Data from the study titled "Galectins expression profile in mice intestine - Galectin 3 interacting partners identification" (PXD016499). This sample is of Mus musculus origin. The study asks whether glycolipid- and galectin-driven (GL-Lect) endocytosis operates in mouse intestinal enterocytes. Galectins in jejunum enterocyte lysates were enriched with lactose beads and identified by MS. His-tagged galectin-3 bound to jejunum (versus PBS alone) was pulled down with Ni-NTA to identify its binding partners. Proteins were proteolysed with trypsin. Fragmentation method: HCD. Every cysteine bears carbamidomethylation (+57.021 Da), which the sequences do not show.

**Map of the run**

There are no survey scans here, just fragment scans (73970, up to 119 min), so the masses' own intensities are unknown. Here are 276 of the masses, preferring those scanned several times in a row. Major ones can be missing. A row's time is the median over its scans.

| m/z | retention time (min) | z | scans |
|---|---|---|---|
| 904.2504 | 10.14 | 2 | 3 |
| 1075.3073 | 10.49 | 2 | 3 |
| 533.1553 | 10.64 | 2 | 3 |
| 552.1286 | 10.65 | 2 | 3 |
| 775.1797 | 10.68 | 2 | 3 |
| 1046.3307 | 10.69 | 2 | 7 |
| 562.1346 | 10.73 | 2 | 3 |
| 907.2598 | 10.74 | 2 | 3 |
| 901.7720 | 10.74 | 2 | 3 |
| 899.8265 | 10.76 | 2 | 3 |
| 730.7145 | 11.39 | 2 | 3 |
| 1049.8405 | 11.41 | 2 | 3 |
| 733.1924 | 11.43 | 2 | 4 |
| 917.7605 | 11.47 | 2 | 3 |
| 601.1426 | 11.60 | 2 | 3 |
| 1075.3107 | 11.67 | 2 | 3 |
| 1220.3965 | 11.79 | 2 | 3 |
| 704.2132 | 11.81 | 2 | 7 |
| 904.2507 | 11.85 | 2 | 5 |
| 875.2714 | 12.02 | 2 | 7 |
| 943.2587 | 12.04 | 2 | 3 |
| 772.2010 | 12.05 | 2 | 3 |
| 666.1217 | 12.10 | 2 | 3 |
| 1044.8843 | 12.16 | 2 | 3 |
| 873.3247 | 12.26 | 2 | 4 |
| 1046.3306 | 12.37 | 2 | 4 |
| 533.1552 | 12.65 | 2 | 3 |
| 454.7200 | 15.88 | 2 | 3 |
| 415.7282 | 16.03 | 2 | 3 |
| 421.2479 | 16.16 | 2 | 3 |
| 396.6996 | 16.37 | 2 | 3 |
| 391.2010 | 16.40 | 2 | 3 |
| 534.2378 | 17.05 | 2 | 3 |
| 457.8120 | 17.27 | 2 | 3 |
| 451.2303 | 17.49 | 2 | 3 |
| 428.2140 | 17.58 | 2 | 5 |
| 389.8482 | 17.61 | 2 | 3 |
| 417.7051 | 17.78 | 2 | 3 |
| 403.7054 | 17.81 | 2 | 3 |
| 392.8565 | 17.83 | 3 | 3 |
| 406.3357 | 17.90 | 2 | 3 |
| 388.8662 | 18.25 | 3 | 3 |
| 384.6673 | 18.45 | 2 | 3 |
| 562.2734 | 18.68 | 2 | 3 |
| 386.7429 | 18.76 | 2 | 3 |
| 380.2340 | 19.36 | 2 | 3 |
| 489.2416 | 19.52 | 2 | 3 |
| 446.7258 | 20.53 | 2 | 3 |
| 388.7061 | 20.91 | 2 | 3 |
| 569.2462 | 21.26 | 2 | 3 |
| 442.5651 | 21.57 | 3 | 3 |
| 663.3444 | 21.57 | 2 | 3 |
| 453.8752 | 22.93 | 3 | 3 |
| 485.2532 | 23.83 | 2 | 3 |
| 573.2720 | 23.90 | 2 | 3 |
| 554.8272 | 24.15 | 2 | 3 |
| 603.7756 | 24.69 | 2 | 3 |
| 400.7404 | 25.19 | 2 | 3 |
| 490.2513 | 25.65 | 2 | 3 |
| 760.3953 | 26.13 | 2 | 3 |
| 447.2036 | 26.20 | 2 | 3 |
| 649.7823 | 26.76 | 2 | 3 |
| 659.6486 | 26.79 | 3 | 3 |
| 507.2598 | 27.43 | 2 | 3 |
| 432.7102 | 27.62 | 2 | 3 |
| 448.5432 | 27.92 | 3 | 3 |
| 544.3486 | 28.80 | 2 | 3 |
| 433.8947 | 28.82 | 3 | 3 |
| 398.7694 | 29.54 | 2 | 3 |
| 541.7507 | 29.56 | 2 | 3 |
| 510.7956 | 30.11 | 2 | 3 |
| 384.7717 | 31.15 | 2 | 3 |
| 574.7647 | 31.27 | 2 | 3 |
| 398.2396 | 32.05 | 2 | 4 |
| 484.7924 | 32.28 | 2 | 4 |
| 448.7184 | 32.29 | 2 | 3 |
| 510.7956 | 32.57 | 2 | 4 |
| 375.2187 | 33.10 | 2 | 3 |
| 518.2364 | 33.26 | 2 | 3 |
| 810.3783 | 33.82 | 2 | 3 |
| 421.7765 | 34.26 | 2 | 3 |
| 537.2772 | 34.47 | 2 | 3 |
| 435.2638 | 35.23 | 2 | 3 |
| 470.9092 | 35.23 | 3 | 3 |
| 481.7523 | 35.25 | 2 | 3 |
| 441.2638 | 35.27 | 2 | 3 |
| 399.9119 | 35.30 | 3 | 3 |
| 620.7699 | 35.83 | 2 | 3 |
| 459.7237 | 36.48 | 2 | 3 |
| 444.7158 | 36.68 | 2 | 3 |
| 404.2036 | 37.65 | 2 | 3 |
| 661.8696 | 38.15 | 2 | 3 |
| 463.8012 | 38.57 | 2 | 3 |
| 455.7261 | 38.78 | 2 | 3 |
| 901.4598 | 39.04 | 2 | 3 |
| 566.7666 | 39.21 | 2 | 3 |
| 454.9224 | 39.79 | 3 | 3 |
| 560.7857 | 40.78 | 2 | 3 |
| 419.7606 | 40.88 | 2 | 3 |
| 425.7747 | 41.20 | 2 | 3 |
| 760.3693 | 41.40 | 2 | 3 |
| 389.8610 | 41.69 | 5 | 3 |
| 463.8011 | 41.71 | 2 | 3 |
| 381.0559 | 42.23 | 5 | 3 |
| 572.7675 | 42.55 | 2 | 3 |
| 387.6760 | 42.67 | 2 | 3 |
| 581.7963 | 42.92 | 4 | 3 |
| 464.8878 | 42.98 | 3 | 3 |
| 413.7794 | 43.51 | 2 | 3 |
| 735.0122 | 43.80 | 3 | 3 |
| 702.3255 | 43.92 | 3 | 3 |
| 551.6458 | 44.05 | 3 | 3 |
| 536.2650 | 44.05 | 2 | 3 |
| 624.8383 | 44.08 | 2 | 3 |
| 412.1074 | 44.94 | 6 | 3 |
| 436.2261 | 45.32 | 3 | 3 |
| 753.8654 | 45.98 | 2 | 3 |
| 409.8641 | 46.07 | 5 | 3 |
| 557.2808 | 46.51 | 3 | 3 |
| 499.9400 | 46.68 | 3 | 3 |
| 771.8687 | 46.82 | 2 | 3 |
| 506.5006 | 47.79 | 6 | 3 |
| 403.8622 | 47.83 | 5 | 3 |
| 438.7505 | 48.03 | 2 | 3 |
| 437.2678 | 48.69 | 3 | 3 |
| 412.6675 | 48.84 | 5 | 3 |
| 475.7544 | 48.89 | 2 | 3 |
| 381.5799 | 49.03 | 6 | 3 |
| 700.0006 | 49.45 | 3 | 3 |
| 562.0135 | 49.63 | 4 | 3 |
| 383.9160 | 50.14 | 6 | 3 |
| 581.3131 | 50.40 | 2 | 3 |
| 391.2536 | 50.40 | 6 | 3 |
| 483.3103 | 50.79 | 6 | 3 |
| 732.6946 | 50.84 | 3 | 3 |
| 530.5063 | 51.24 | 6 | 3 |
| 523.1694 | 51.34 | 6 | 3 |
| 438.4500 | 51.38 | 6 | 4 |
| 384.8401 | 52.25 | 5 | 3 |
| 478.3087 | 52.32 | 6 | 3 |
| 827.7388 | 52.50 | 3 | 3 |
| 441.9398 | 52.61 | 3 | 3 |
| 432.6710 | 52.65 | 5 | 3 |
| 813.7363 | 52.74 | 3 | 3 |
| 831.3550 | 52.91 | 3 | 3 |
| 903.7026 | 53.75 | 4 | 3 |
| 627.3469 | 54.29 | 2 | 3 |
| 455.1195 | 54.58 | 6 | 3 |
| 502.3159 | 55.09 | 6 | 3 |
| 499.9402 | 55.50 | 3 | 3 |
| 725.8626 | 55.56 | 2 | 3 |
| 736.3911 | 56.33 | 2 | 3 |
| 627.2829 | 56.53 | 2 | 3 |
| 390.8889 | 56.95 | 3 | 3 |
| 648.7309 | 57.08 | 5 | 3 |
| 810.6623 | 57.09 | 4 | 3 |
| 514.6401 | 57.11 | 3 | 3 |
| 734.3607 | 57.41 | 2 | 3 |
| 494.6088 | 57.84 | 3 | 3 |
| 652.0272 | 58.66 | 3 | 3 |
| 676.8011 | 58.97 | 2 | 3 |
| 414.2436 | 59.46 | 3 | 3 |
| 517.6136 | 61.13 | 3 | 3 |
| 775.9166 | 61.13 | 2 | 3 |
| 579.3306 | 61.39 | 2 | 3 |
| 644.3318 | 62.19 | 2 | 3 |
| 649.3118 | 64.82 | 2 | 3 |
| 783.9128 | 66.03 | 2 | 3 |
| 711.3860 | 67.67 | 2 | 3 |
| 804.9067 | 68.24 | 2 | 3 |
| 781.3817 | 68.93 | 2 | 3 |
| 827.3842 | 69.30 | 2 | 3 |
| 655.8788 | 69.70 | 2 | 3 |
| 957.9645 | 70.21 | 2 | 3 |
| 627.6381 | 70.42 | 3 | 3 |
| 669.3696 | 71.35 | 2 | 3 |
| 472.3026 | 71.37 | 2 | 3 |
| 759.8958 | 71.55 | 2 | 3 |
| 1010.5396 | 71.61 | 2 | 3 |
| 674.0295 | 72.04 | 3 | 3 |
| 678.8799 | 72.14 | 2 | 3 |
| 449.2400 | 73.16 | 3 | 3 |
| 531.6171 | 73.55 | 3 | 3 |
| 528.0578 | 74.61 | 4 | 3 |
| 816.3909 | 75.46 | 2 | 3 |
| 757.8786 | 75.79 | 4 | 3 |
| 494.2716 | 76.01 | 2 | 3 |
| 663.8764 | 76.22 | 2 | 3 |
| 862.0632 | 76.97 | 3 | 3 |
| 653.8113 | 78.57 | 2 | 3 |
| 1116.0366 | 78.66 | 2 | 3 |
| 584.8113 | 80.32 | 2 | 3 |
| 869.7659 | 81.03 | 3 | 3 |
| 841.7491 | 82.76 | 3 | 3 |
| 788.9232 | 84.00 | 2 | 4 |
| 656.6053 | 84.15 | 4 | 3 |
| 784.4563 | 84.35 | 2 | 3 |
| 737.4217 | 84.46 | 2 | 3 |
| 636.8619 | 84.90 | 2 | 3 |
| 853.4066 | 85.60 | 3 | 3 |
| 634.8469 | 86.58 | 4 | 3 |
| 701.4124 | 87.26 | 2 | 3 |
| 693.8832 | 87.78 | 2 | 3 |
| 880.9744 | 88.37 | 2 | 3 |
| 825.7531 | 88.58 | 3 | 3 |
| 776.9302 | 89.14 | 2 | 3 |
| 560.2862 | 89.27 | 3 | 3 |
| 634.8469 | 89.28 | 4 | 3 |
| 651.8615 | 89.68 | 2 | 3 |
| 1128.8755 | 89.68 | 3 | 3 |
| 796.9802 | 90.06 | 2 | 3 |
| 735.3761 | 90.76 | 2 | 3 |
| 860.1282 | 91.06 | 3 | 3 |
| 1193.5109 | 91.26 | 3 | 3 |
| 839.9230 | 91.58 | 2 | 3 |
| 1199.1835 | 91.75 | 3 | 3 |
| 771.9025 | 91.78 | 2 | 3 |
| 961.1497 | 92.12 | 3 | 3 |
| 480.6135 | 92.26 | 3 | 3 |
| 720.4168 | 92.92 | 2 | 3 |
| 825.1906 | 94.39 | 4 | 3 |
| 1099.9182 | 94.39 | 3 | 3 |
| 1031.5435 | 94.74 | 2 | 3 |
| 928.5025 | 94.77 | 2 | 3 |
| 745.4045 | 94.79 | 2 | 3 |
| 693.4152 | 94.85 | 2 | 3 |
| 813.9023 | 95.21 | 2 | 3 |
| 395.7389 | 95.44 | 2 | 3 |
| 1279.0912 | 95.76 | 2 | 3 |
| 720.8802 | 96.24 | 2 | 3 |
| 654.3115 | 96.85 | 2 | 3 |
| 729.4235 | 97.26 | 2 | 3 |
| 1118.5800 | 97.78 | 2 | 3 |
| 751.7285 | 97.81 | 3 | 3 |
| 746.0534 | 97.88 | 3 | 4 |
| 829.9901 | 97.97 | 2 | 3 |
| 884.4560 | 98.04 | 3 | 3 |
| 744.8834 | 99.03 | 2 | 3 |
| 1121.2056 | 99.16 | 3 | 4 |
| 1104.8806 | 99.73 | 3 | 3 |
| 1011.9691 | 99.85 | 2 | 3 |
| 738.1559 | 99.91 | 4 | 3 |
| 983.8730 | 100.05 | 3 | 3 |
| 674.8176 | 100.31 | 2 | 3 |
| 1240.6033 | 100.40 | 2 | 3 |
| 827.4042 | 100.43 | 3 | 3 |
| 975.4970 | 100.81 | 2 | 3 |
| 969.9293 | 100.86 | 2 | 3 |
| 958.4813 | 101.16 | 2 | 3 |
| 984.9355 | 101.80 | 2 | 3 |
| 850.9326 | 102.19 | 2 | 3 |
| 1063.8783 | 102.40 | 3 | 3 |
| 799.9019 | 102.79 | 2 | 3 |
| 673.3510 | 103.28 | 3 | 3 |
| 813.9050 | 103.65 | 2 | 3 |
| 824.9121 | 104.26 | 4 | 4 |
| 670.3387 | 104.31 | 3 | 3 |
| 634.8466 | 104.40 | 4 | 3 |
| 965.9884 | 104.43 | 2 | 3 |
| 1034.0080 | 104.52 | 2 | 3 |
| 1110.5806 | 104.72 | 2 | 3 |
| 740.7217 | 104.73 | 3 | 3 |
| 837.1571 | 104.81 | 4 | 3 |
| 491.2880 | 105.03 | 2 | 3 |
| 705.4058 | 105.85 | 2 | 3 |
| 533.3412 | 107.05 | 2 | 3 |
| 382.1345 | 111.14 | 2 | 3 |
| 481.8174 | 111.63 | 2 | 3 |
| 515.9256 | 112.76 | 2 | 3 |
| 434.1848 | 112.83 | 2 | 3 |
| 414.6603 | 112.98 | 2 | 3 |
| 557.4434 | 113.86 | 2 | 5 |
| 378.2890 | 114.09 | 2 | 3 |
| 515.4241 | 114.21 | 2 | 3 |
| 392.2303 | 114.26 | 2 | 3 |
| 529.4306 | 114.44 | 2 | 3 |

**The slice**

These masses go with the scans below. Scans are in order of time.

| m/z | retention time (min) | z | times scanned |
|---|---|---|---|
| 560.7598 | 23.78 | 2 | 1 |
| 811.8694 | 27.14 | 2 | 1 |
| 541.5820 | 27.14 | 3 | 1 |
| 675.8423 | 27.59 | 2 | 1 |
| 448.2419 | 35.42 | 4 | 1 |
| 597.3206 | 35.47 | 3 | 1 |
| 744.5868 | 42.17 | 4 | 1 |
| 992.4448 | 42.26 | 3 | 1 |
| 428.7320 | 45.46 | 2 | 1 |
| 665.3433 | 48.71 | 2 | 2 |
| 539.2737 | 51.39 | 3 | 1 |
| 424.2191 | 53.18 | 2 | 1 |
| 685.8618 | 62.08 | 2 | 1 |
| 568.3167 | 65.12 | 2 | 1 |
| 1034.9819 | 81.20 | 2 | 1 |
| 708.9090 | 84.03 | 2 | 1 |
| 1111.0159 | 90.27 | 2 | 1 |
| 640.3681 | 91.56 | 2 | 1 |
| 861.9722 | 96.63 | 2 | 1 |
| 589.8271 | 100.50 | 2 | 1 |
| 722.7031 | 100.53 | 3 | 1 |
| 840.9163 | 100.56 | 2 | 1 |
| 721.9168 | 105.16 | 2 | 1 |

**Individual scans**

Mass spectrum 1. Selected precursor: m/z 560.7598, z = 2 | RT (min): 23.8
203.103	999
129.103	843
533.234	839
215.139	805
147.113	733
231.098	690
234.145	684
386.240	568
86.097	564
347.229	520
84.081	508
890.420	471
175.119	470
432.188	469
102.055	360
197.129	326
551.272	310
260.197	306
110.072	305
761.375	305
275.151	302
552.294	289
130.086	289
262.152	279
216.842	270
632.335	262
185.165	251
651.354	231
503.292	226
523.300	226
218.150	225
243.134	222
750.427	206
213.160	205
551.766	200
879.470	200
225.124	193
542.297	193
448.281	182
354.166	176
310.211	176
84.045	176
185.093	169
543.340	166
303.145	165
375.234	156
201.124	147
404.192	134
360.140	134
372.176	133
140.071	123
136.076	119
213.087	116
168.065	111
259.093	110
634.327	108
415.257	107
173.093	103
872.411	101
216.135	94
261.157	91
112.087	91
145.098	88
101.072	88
Fragment annotation: y1 175.119; y2 262.152; y3 375.234; y4 503.292; y5 632.335; y6 761.375; y7 890.420; b2 231.098; b3 360.140; y7-18 872.411; b2-18 213.087; a2 203.103; Imm-E-18 84.045; Imm-L/I 86.097; Imm-Q 101.072; Imm-E 102.055; Imm-R-17 112.087
Sequence: TEEEEQLSR
Certainty: 99%

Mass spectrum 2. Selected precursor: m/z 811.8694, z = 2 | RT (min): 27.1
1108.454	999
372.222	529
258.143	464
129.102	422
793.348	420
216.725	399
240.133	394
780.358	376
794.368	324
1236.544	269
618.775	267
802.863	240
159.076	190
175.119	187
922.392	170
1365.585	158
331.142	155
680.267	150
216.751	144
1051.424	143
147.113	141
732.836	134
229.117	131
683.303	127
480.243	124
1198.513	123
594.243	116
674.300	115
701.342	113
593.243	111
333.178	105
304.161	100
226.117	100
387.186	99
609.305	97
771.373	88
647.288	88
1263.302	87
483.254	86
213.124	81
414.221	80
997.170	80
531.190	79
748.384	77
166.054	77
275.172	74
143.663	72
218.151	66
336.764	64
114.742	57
Fragment annotation: y1 175.119; y2 304.161; y4 593.243; y5 680.267; y6 793.348; y7 922.392; y8 1051.424; y9 1108.454; y10 1236.544; y10^2 618.775; y11 1365.585; y11^2 683.303; y12^2 732.836; b2 159.076; b3 258.143; b4 387.186; b7 701.342; y11-18^2 674.300; b3-18 240.133; prec-18^2 802.863; VE internal 229.117
Sequence: SAVEKGEELSCEER
Certainty: 99%

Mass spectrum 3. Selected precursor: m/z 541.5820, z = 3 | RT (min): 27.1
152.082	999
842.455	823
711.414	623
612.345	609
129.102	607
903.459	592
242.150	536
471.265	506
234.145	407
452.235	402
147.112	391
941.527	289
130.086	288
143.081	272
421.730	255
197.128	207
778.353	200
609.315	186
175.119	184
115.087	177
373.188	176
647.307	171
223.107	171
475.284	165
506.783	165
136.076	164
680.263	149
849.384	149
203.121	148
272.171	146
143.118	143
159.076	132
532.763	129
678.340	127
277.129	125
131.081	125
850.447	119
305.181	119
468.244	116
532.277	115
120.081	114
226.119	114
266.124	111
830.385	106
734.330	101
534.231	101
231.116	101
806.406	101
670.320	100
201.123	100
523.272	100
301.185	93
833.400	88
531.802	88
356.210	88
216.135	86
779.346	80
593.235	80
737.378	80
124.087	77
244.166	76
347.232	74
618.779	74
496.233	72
The same neutral mass as scan 2, at another charge and at about the same time. Shared peaks include that scan's b2, y1, y4, y5 and y10^2.
Fragment annotation: y1 175.119; y4 593.235; y5 680.263; y10^2 618.779; b2 159.076; b8 830.385; a2 131.081
Sequence: SAVEKGEELSCEER
Certainty: 90%
Likely co-fragmented peptide: AAVMVHQLSK (2+), giving b2 143.081; y1 147.112; y2 234.145; b3 242.150; b4 373.188; y4 475.284; b6 609.315; y5 612.345; y6 711.414; b7 737.378; y7 842.455; y8 941.527

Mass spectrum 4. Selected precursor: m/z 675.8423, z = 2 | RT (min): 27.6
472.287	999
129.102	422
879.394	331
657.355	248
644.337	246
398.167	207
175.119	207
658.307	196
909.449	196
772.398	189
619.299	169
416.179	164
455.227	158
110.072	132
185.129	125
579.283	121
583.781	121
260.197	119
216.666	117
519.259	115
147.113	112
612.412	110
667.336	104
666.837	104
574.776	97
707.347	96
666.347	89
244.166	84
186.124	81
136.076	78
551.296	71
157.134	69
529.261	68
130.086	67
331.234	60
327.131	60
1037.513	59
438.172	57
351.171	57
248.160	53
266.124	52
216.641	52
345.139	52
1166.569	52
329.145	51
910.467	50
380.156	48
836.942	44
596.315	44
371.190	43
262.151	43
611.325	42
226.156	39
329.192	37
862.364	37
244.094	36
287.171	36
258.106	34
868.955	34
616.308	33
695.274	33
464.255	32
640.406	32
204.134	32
Fragment annotation: y1 175.119; y2 262.151; y4 472.287; y6 644.337; y7 772.398; y8 909.449; y8^2 455.227; y10 1037.513; y10^2 519.259; y11^2 583.781; y12^2 619.299; b2 185.129; b4 371.190; b6 579.283; b7 707.347; b9 879.394; y11-18^2 574.776; b9-17 862.364; a2 157.134; a6 551.296; prec-18^2 666.837; AEG internal 258.106; HQ internal 266.124; AEGA internal 329.145; QGDP internal 398.167; HQGD internal 438.172; Imm-H 110.072; prec-18^2 isotope 667.336
Sequence: IAEGAHQGDPLSR
Certainty: 99%

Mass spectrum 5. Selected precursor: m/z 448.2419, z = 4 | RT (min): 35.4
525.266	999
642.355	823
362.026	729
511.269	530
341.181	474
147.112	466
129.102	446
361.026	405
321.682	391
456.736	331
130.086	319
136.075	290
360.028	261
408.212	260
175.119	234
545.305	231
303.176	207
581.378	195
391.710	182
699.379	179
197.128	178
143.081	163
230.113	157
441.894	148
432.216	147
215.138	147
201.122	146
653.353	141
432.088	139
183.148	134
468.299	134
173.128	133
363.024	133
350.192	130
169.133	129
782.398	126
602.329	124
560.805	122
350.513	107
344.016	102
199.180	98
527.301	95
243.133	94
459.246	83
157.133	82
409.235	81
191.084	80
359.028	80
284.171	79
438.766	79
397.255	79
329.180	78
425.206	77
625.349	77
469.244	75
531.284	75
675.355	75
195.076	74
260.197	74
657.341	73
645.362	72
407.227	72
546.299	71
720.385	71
Fragment annotation: y1 175.119; y2 303.176; y3 432.216; y4 545.305; y5 642.355; y5^2 321.682; b6^2 408.212; b7^2 456.736; b8^2 525.266; b8^3 350.513
Sequence: RRFPEEPHVPLEQR
Certainty: 99%

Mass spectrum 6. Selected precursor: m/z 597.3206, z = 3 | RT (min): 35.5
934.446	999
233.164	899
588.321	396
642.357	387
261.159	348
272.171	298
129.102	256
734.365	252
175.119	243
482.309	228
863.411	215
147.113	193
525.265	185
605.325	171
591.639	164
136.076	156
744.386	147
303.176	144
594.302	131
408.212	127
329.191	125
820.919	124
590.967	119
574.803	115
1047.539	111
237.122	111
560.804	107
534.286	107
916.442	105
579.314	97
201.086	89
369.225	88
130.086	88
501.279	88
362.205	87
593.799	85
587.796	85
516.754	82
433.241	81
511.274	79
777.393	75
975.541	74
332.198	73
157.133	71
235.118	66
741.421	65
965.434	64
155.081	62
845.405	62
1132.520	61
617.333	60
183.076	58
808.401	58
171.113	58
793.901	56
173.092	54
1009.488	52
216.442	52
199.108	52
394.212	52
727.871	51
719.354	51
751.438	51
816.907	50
The same neutral mass as scan 5, at another charge and at about the same time. The peaks in common include scan 5's b6^2, b8^2, y1, y2 and y5.
Fragment annotation: y1 175.119; y2 303.176; y5 642.357; y6 741.421; y8 975.541; b6^2 408.212; b8^2 525.265; b9^2 574.803; b12^2 744.386; y6-18^2 362.205; b8-17^2 516.754; prec-17^3 591.639
Sequence: RRFPEEPHVPLEQR
Certainty: 90%
Likely co-fragmented peptide: FIAEEATASGAK (2+), giving y1 147.113; b2 261.159; b3 332.198; y5 433.241; y6 534.286; y7 605.325; y8 734.365; y9 863.411; y10 934.446

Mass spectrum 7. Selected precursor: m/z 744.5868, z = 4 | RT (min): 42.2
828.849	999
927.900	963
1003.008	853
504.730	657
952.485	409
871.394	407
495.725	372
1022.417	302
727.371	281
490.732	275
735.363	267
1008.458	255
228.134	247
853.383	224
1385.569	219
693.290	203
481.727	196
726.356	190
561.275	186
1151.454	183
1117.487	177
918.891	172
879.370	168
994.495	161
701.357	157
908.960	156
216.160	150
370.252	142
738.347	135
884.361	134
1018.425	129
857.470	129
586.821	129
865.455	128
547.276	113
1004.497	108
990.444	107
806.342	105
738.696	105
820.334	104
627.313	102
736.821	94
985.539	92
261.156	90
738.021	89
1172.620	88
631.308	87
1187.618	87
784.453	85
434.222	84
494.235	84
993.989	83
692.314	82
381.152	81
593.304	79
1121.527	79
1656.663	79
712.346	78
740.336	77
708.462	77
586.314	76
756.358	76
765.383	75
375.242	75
Fragment annotation: y3 434.222; y5 692.314; y6 806.342; y8 1022.417; y9 1151.454; y11 1385.569; y11^2 693.290; y12^2 736.821; y14 1656.663; y14^2 828.849; y15^2 879.370; y16^2 927.900; b4 381.152; b5 494.235; b6 593.304; b7 756.358; b8 871.394; b9 1008.458; b9^2 504.730; b10 1121.527; b10^2 561.275; y14-17^2 820.334; y16-18^2 918.891; b7-18 738.347; b8-18 853.383; b9-18 990.444; b9-18^2 495.725; prec-17^4 740.336
Sequence: EGGHIVYDHLPTPSSPHESENEECVR
Certainty: 99%

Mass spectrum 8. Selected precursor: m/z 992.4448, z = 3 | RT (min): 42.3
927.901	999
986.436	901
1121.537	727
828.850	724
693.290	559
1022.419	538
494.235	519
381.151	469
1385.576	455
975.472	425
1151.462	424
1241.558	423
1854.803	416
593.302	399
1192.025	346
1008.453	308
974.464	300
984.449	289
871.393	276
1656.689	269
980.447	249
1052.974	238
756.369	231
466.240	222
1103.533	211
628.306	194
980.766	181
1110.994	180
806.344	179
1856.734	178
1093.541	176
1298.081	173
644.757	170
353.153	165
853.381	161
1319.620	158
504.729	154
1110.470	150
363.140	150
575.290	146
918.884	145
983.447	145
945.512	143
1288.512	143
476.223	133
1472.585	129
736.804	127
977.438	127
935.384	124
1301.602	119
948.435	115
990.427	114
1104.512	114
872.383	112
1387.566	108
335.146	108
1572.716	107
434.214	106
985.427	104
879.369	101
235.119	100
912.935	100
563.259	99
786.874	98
The same neutral mass as scan 7, in a different charge state and at about the same time. Recurring here: scan 7's y9, y11, y11^2, y12^2, y14, y14^2, y15^2 and y16^2.
Fragment annotation: y3 434.214; y4 563.259; y6 806.344; y7 935.384; y8 1022.419; y9 1151.462; y10 1288.512; y10^2 644.757; y11 1385.576; y11^2 693.290; y12 1472.585; y12^2 736.804; y14 1656.689; y14^2 828.850; y15^2 879.369; y16 1854.803; y16^2 927.901; y17^2 984.449; y18^2 1052.974; y19^2 1110.470; y20^2 1192.025; y21^2 1241.558; y22^2 1298.081; b4 381.151; b5 494.235; b6 593.302; b7 756.369; b8 871.393; b9 1008.453; b9^2 504.729; b10 1121.537; b12 1319.620; b17^2 912.935; y16-18^2 918.884; b4-18 363.140; b5-18 476.223; b6-18 575.290; b8-18 853.381; b9-18 990.427; b10-18 1103.533; b15-18 1572.716; b15-18^2 786.874; a4 353.153; a5 466.240; a10 1093.541; prec-18^3 986.436; PH internal 235.119
Sequence: EGGHIVYDHLPTPSSPHESENEECVR
Certainty: 99%

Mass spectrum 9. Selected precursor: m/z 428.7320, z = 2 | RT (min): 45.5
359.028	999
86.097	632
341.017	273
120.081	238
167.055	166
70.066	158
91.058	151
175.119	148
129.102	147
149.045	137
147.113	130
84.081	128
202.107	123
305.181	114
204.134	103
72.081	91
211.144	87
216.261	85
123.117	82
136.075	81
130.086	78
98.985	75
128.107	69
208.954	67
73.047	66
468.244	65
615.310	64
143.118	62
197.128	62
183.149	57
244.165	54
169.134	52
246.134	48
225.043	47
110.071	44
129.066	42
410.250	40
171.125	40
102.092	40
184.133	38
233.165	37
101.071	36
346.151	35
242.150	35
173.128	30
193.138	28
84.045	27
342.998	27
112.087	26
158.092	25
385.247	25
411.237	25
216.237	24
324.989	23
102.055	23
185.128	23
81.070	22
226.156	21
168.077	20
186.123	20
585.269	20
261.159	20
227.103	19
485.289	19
Fragment annotation: y1 147.113; y2 204.134; y3 305.181; y4 468.244; y5 615.310; b2 129.066; b3 242.150; y1-18 129.102; y1-17 130.086; y2-18 186.123; a2 101.071; Imm-K-17 84.081; Imm-L/I 86.097; Imm-F 120.081; Imm-Y 136.075
Sequence: AGLFYTGK
Certainty: 99%

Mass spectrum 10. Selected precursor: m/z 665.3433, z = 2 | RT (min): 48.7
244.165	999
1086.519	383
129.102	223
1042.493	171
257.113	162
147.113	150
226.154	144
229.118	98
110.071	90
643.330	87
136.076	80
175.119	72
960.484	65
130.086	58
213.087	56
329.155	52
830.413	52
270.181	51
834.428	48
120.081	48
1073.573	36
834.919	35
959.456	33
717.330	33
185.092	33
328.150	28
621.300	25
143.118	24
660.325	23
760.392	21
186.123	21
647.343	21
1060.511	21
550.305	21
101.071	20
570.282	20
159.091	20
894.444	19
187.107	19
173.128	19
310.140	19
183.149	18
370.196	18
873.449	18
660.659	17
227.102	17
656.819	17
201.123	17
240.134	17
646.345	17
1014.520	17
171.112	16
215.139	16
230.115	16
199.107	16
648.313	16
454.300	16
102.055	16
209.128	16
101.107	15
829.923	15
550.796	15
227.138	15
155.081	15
Fragment annotation: y1 147.113; y2 244.165; y5 570.282; y7 873.449; y8 960.484; y9 1073.573; b2 257.113; b3 370.196; b6 760.392; b9 1086.519; y1-18 129.102; y1-17 130.086; y2-18 226.154; y2-17 227.138; a2 229.118; IS-28 internal 173.128; DP-28 internal 185.092; IS internal 201.123; DP internal 213.087; Imm-K 101.107; Imm-E 102.055; Imm-F 120.081
Sequence: [Delta:H(2)C(2)]-TEISFRPNDPK
Certainty: 85%

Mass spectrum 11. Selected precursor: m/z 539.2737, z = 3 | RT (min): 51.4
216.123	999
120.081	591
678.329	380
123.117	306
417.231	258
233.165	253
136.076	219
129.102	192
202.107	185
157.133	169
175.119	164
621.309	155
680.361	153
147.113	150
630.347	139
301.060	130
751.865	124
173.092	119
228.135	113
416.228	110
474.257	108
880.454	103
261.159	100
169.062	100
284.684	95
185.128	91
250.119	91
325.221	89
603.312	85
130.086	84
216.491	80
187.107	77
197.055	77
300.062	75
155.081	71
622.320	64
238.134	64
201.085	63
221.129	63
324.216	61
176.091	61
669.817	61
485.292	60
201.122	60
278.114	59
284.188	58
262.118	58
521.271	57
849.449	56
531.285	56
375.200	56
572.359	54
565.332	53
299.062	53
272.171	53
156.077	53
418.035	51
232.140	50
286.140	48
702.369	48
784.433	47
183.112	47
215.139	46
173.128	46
Fragment annotation: y1 175.119; y2 272.171; y7 784.433; y8^2 474.257; y10^2 621.309; y11^2 678.329; y12^2 751.865; b2 261.159; b3 375.200; y11-17^2 669.817; a2 233.165; Imm-F 120.081; Imm-Y 136.076
Sequence: LFNYMYSTAPRPR
Certainty: 99%

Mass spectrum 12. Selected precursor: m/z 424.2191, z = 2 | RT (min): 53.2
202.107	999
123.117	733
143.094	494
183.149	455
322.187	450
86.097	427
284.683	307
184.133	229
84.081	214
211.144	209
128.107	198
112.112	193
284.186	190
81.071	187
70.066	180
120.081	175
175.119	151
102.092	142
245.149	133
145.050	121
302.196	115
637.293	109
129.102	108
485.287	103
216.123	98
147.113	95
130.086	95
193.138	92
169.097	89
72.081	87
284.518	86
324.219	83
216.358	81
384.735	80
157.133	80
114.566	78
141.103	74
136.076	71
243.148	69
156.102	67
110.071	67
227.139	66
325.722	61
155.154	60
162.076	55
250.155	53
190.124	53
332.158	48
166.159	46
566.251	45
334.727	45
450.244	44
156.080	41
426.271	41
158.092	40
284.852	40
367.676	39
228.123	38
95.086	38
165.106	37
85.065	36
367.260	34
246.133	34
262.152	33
Fragment annotation: y1 175.119; y2 322.187; y4 566.251; y5 637.293; b2 211.144; y1-17 158.092; a1 112.112; a2 183.149; Imm-L/I 86.097; Imm-F 120.081
Sequence: [Delta:H(2)C(2)]-LAAEDFR
Certainty: 45%

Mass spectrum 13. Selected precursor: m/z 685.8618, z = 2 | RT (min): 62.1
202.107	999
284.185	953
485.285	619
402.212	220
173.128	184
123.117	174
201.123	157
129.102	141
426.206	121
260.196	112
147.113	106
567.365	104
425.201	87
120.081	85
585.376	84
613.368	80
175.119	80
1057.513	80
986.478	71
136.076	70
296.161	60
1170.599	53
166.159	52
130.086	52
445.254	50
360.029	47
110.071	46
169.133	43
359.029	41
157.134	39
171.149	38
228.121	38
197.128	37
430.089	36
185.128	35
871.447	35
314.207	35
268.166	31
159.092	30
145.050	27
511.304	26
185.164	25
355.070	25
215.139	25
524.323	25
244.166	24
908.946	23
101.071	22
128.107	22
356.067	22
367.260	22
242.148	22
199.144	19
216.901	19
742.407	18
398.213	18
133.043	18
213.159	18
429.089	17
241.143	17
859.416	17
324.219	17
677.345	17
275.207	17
Fragment annotation: y1 175.119; y5 613.368; y6 742.407; y7 871.447; y8 986.478; y9 1057.513; y10 1170.599; b2 201.123; b3 314.207; a2 173.128; prec-17^2 677.345
Sequence: TVLADEEPLLDR
Certainty: 90%

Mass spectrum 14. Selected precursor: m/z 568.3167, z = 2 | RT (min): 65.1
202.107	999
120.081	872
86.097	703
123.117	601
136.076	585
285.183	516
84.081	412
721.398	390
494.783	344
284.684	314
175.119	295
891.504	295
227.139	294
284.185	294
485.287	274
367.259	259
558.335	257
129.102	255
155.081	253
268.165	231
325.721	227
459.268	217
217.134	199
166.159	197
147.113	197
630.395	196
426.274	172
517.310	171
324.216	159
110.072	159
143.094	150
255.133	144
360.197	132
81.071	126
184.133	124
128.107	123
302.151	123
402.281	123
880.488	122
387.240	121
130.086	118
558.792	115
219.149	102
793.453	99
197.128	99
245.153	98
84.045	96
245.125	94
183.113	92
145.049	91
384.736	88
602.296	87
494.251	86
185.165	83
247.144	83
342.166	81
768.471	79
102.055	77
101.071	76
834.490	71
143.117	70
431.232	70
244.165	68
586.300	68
Fragment annotation: y1 175.119; y3 360.197; y4 459.268; y5 558.335; y6 721.398; y7 834.490; y8 891.504; y9^2 494.783; b2 245.125; b3 302.151; a2 217.134; PGL internal 268.165; PGLY internal 431.232; Imm-Q-17 84.045; Imm-L/I 86.097; Imm-Q 101.071; Imm-F 120.081; Imm-Y 136.076
Sequence: FPGLYVVGQR
Certainty: 99%

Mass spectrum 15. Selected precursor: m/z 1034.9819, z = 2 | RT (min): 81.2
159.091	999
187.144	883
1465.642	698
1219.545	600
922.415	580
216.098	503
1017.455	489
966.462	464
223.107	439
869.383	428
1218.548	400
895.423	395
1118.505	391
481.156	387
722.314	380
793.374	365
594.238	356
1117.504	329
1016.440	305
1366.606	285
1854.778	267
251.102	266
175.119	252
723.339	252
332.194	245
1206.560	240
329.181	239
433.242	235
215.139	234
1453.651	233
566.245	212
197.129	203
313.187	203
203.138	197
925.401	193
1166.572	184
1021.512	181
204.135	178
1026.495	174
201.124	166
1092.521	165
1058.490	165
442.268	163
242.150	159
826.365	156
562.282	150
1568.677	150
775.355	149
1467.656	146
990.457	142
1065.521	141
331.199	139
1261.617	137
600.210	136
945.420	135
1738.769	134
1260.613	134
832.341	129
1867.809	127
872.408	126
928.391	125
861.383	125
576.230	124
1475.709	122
Fragment annotation: y2 203.138; y3 331.199; y14 1475.709; b2 251.102; b4 481.156; b5 594.238; b7 793.374; b8 922.415; b10 1092.521; b11 1206.560; b14 1465.642; b15^2 826.365; b16 1738.769; b18^2 990.457; y3-18 313.187; y10-18 1016.440; b5-18 576.230; b7-18 775.355; b17-17^2 925.401; a2 223.107; a5 566.245; KAE internal 329.181; LKAE internal 442.268; Imm-W 159.091
Sequence: SYDDLKAELGNSGDWSQIA
Certainty: 99%

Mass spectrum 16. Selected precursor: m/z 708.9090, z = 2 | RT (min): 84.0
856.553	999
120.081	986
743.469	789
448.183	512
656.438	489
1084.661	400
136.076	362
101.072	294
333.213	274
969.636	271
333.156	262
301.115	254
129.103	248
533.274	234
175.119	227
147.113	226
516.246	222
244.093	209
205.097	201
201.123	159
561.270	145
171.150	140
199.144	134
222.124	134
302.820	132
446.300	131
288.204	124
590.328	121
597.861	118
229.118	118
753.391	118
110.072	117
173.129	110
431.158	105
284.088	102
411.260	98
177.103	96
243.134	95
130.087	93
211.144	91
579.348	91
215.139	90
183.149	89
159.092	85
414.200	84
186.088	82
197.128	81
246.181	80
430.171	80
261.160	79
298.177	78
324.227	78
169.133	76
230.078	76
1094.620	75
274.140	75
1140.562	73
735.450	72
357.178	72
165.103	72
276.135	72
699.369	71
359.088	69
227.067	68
Fragment annotation: y1 147.113; y2 246.181; y3 333.213; y4 446.300; y6 656.438; y7 743.469; y8 856.553; y9 969.636; y10 1084.661; b2 205.097; b3 333.156; b4 448.183; b5 561.270; y1-18 129.103; y1-17 130.087; y11-18^2 597.861; b4-18 430.171; b4-17 431.158; a2 177.103; a5 533.274; IS-28 internal 173.129; PL-28 internal 183.149; GQ internal 186.088; IS internal 201.123; PL internal 211.144; DI internal 229.118; QD internal 244.093; ISP internal 298.177; GQD internal 301.115; PLL internal 324.227; QDI internal 357.178; IISP internal 411.260; GQDI internal 414.200; Imm-Q 101.072; Imm-F 120.081
Sequence: FGQDIISPLLSVK
Certainty: 99%

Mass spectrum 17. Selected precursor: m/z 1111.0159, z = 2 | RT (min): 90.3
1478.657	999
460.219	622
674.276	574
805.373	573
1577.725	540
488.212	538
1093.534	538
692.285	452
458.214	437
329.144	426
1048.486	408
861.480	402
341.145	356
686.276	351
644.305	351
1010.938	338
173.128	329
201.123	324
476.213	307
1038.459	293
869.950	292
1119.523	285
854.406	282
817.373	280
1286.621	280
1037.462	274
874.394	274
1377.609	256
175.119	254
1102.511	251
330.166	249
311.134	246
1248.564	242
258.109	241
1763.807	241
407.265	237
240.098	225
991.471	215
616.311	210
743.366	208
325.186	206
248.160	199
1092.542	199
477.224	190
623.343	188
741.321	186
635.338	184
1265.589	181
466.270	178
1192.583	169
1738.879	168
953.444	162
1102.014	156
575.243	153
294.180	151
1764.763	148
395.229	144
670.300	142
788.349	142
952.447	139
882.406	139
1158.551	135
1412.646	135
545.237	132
Fragment annotation: y2 248.160; y3 395.229; y4 466.270; y6 741.321; y7 854.406; y8 991.471; y9 1048.486; y10 1119.523; y11 1248.564; y12 1377.609; y13 1478.657; y14 1577.725; y15 1763.807; y15^2 882.406; b2 201.123; b3 330.166; b5 644.305; b6 743.366; b9 1102.511; a2 173.128; a5 616.311; prec-18^2 1102.014; EAG-18 internal 240.098; EAG internal 258.109
Sequence: SLEQWVTEEAGHLCDAFTK
Certainty: 99%
Likely co-fragmented peptide: SLPMGCYFNIYGFGSSYEK (2+), giving y6 670.300; y7 817.373; y8 874.394; y9 1037.462

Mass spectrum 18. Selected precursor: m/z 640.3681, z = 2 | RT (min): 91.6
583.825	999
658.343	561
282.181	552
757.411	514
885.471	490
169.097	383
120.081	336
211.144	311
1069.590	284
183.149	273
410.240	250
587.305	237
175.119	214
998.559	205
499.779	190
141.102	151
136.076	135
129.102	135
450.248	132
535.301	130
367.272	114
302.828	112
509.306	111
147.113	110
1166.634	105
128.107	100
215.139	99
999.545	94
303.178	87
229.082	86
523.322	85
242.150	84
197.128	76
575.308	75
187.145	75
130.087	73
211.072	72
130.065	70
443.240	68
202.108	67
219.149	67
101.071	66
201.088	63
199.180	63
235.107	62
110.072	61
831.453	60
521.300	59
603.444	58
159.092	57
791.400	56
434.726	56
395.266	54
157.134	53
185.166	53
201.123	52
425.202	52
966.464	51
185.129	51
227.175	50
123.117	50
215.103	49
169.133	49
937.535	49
Fragment annotation: y1 175.119; y2 303.178; y3 450.248; y4 587.305; y5 658.343; y6 757.411; y7 885.471; y7^2 443.240; y8 998.559; y8^2 499.779; y9 1069.590; y9^2 535.301; y10 1166.634; y10^2 583.825; b2 211.144; b3 282.181; b4 395.266; b5 523.322; y7-17^2 434.726; y10-17^2 575.308; a2 183.149; a4 367.272; PA-28 internal 141.102; AL-28 internal 157.134; PA internal 169.097; AL internal 185.129; LQ internal 242.150; PALQ internal 410.240; PALQV internal 509.306; Imm-Q 101.071; Imm-H 110.072; Imm-F 120.081
Sequence: IPALQVAHFQR
Certainty: 99%

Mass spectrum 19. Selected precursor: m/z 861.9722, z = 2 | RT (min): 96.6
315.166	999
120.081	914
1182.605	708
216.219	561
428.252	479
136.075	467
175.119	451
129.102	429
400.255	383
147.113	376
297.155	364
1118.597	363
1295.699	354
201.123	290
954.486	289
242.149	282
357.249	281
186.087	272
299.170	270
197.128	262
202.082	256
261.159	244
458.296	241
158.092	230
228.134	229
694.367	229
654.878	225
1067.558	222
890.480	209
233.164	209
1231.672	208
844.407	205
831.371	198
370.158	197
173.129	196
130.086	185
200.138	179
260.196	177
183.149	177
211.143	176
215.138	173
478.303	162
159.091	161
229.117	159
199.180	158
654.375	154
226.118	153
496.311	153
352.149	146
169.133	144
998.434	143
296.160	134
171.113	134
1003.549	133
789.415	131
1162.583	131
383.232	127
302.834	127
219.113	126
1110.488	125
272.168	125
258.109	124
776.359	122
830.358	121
Fragment annotation: y1 147.113; y2 260.196; y4 478.303; y6 694.367; y8 954.486; y10 1182.605; y11 1295.699; b2 201.123; b3 315.166; b4 428.252; y1-18 129.102; y1-17 130.086; b3-18 297.155; a2 173.129; a4 400.255; Imm-F 120.081
Sequence: ISNLIDIM[Oxidation]ITDAFLK
Certainty: 99%

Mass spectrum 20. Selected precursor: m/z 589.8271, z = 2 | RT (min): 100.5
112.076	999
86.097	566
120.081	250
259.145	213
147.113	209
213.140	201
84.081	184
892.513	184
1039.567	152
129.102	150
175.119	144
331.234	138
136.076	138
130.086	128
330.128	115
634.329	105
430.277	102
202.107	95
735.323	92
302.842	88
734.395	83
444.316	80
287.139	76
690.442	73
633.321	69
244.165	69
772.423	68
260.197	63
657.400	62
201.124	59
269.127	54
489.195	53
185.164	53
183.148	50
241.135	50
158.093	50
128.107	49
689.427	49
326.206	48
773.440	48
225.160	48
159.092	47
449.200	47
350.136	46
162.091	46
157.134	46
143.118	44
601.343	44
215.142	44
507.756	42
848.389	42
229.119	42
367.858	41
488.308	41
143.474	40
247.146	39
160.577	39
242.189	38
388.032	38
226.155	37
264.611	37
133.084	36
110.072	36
Fragment annotation: y1 147.113; y2 260.197; y3 331.234; y4 444.316; y6 690.442; y8 892.513; y9 1039.567; b2 287.139; b4 489.195; b6 735.323; y1-18 129.102; y1-17 130.086; b2-18 269.127; a1 112.076; a2 259.145; FV internal 247.146; FSD internal 350.136; SDFV internal 449.200; Imm-K-17 84.081; Imm-L/I 86.097; Imm-F 120.081
Sequence: [Acetyl]-PFSDFVLALK
Certainty: 99%

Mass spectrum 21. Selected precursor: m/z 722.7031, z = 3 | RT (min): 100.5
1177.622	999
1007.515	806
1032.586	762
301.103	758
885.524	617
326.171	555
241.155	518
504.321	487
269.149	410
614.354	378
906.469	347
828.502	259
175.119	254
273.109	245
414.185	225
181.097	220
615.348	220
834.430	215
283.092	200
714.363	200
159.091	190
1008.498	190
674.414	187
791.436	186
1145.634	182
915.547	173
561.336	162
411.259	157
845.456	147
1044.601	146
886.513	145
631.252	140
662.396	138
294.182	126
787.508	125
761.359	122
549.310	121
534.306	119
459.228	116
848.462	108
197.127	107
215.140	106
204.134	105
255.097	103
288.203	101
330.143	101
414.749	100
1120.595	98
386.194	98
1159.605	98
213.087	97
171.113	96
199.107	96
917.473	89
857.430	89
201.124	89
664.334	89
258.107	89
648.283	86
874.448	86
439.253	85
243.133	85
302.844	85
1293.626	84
Fragment annotation: y2 204.134; y6 614.354; y8 834.430; b2 258.107; b5 648.283; b6 761.359; b7 874.448; y9-64 917.473; b5-17 631.252; b7-17 857.430; Imm-W 159.091
Sequence: QEFGWIIPTLM[Oxidation]GYPLAEGK
Certainty: 90%

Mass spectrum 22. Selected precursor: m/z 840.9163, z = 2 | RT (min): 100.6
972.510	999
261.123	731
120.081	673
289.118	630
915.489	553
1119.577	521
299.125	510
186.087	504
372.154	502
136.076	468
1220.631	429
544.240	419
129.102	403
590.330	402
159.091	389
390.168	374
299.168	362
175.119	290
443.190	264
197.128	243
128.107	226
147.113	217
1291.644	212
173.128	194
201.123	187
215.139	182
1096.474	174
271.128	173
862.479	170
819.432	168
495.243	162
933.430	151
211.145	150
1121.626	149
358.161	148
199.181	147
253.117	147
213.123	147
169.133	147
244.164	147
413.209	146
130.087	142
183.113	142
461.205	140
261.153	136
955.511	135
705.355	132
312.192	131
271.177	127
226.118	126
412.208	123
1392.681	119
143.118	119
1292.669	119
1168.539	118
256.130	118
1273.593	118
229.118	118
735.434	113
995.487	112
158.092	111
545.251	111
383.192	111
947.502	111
Fragment annotation: y1 175.119; y5 590.330; y6 705.355; y8 915.489; y9 972.510; y10 1119.577; y11 1220.631; b2 289.118; b3 390.168; b4 461.205; b12 1291.644; y1-17 158.092; b3-18 372.154; b4-18 443.190; b5-18 544.240; b12-18 1273.593; a2 261.123; SL-28 internal 173.128; SL-18 internal 183.113; SL internal 201.123; PL internal 211.145; LD internal 229.118; GPLD internal 383.192; Imm-F 120.081
Sequence: [Delta:H(2)C(2)]-DFTATFGPLDSLNTR
Certainty: 85%

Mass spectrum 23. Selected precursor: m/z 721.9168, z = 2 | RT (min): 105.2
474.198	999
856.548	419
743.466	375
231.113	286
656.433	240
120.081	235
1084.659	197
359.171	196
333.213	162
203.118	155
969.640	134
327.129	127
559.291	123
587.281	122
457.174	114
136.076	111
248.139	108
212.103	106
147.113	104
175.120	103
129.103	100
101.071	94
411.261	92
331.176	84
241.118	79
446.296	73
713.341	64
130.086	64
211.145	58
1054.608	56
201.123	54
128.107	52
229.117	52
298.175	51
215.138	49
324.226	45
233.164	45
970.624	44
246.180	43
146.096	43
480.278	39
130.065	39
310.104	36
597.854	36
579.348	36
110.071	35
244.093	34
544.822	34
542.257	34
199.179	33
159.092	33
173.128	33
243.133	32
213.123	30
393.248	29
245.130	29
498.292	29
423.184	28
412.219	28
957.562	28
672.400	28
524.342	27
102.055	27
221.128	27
Against scan 16, this peptide measures about 26.02 Da heavier. Recurring here: that scan's y2, y3, y4, y6, y7, y8, y9 and y10. Shifted by that mass: scan 16's b2 to 231.113, b3 to 359.171, b4 to 474.198, b5 to 587.281.
Fragment annotation: y1 147.113; y2 246.180; y3 333.213; y4 446.296; y6 656.433; y7 743.466; y8 856.548; y9 969.640; y10 1084.659; b2 231.113; b3 359.171; b4 474.198; b5 587.281; y1-18 129.103; y1-17 130.086; y11-18^2 597.854; b4-17 457.174; a1 146.096; a2 203.118; a3 331.176; a5 559.291; IS-28 internal 173.128; IS internal 201.123; PL internal 211.145; DI internal 229.117; QD internal 244.093; ISP internal 298.175; PLL internal 324.226; IISP internal 411.261; Imm-Q 101.071; Imm-F 120.081
Sequence: [Delta:H(2)C(2)]-FGQDIISPLLSVK
Certainty: 90%

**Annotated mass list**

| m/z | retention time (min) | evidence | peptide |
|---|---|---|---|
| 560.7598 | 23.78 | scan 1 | TEEEEQLSR |
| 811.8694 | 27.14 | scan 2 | SAVEKGEELSCEER |
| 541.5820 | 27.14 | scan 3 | SAVEKGEELSCEER |
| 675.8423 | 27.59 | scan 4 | IAEGAHQGDPLSR |
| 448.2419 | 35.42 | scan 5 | RRFPEEPHVPLEQR |
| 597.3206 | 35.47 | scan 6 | RRFPEEPHVPLEQR |
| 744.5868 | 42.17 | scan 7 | EGGHIVYDHLPTPSSPHESENEECVR |
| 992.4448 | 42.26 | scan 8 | EGGHIVYDHLPTPSSPHESENEECVR |
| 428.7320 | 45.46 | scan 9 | AGLFYTGK |
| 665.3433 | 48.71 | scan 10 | [Delta:H(2)C(2)]-TEISFRPNDPK |
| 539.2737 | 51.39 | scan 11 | LFNYMYSTAPRPR |
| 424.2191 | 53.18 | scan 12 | [Delta:H(2)C(2)]-LAAEDFR (only a guess) |
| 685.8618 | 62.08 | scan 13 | TVLADEEPLLDR |
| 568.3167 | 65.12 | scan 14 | FPGLYVVGQR |
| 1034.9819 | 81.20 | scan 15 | SYDDLKAELGNSGDWSQIA |
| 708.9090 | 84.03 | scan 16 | FGQDIISPLLSVK |
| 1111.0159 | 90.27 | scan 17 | SLEQWVTEEAGHLCDAFTK |
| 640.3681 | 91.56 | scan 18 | IPALQVAHFQR |
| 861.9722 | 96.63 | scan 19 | ISNLIDIM[Oxidation]ITDAFLK |
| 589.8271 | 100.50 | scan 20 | [Acetyl]-PFSDFVLALK |
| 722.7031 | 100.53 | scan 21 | QEFGWIIPTLM[Oxidation]GYPLAEGK |
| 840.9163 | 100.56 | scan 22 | [Delta:H(2)C(2)]-DFTATFGPLDSLNTR |
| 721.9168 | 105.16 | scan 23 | [Delta:H(2)C(2)]-FGQDIISPLLSVK |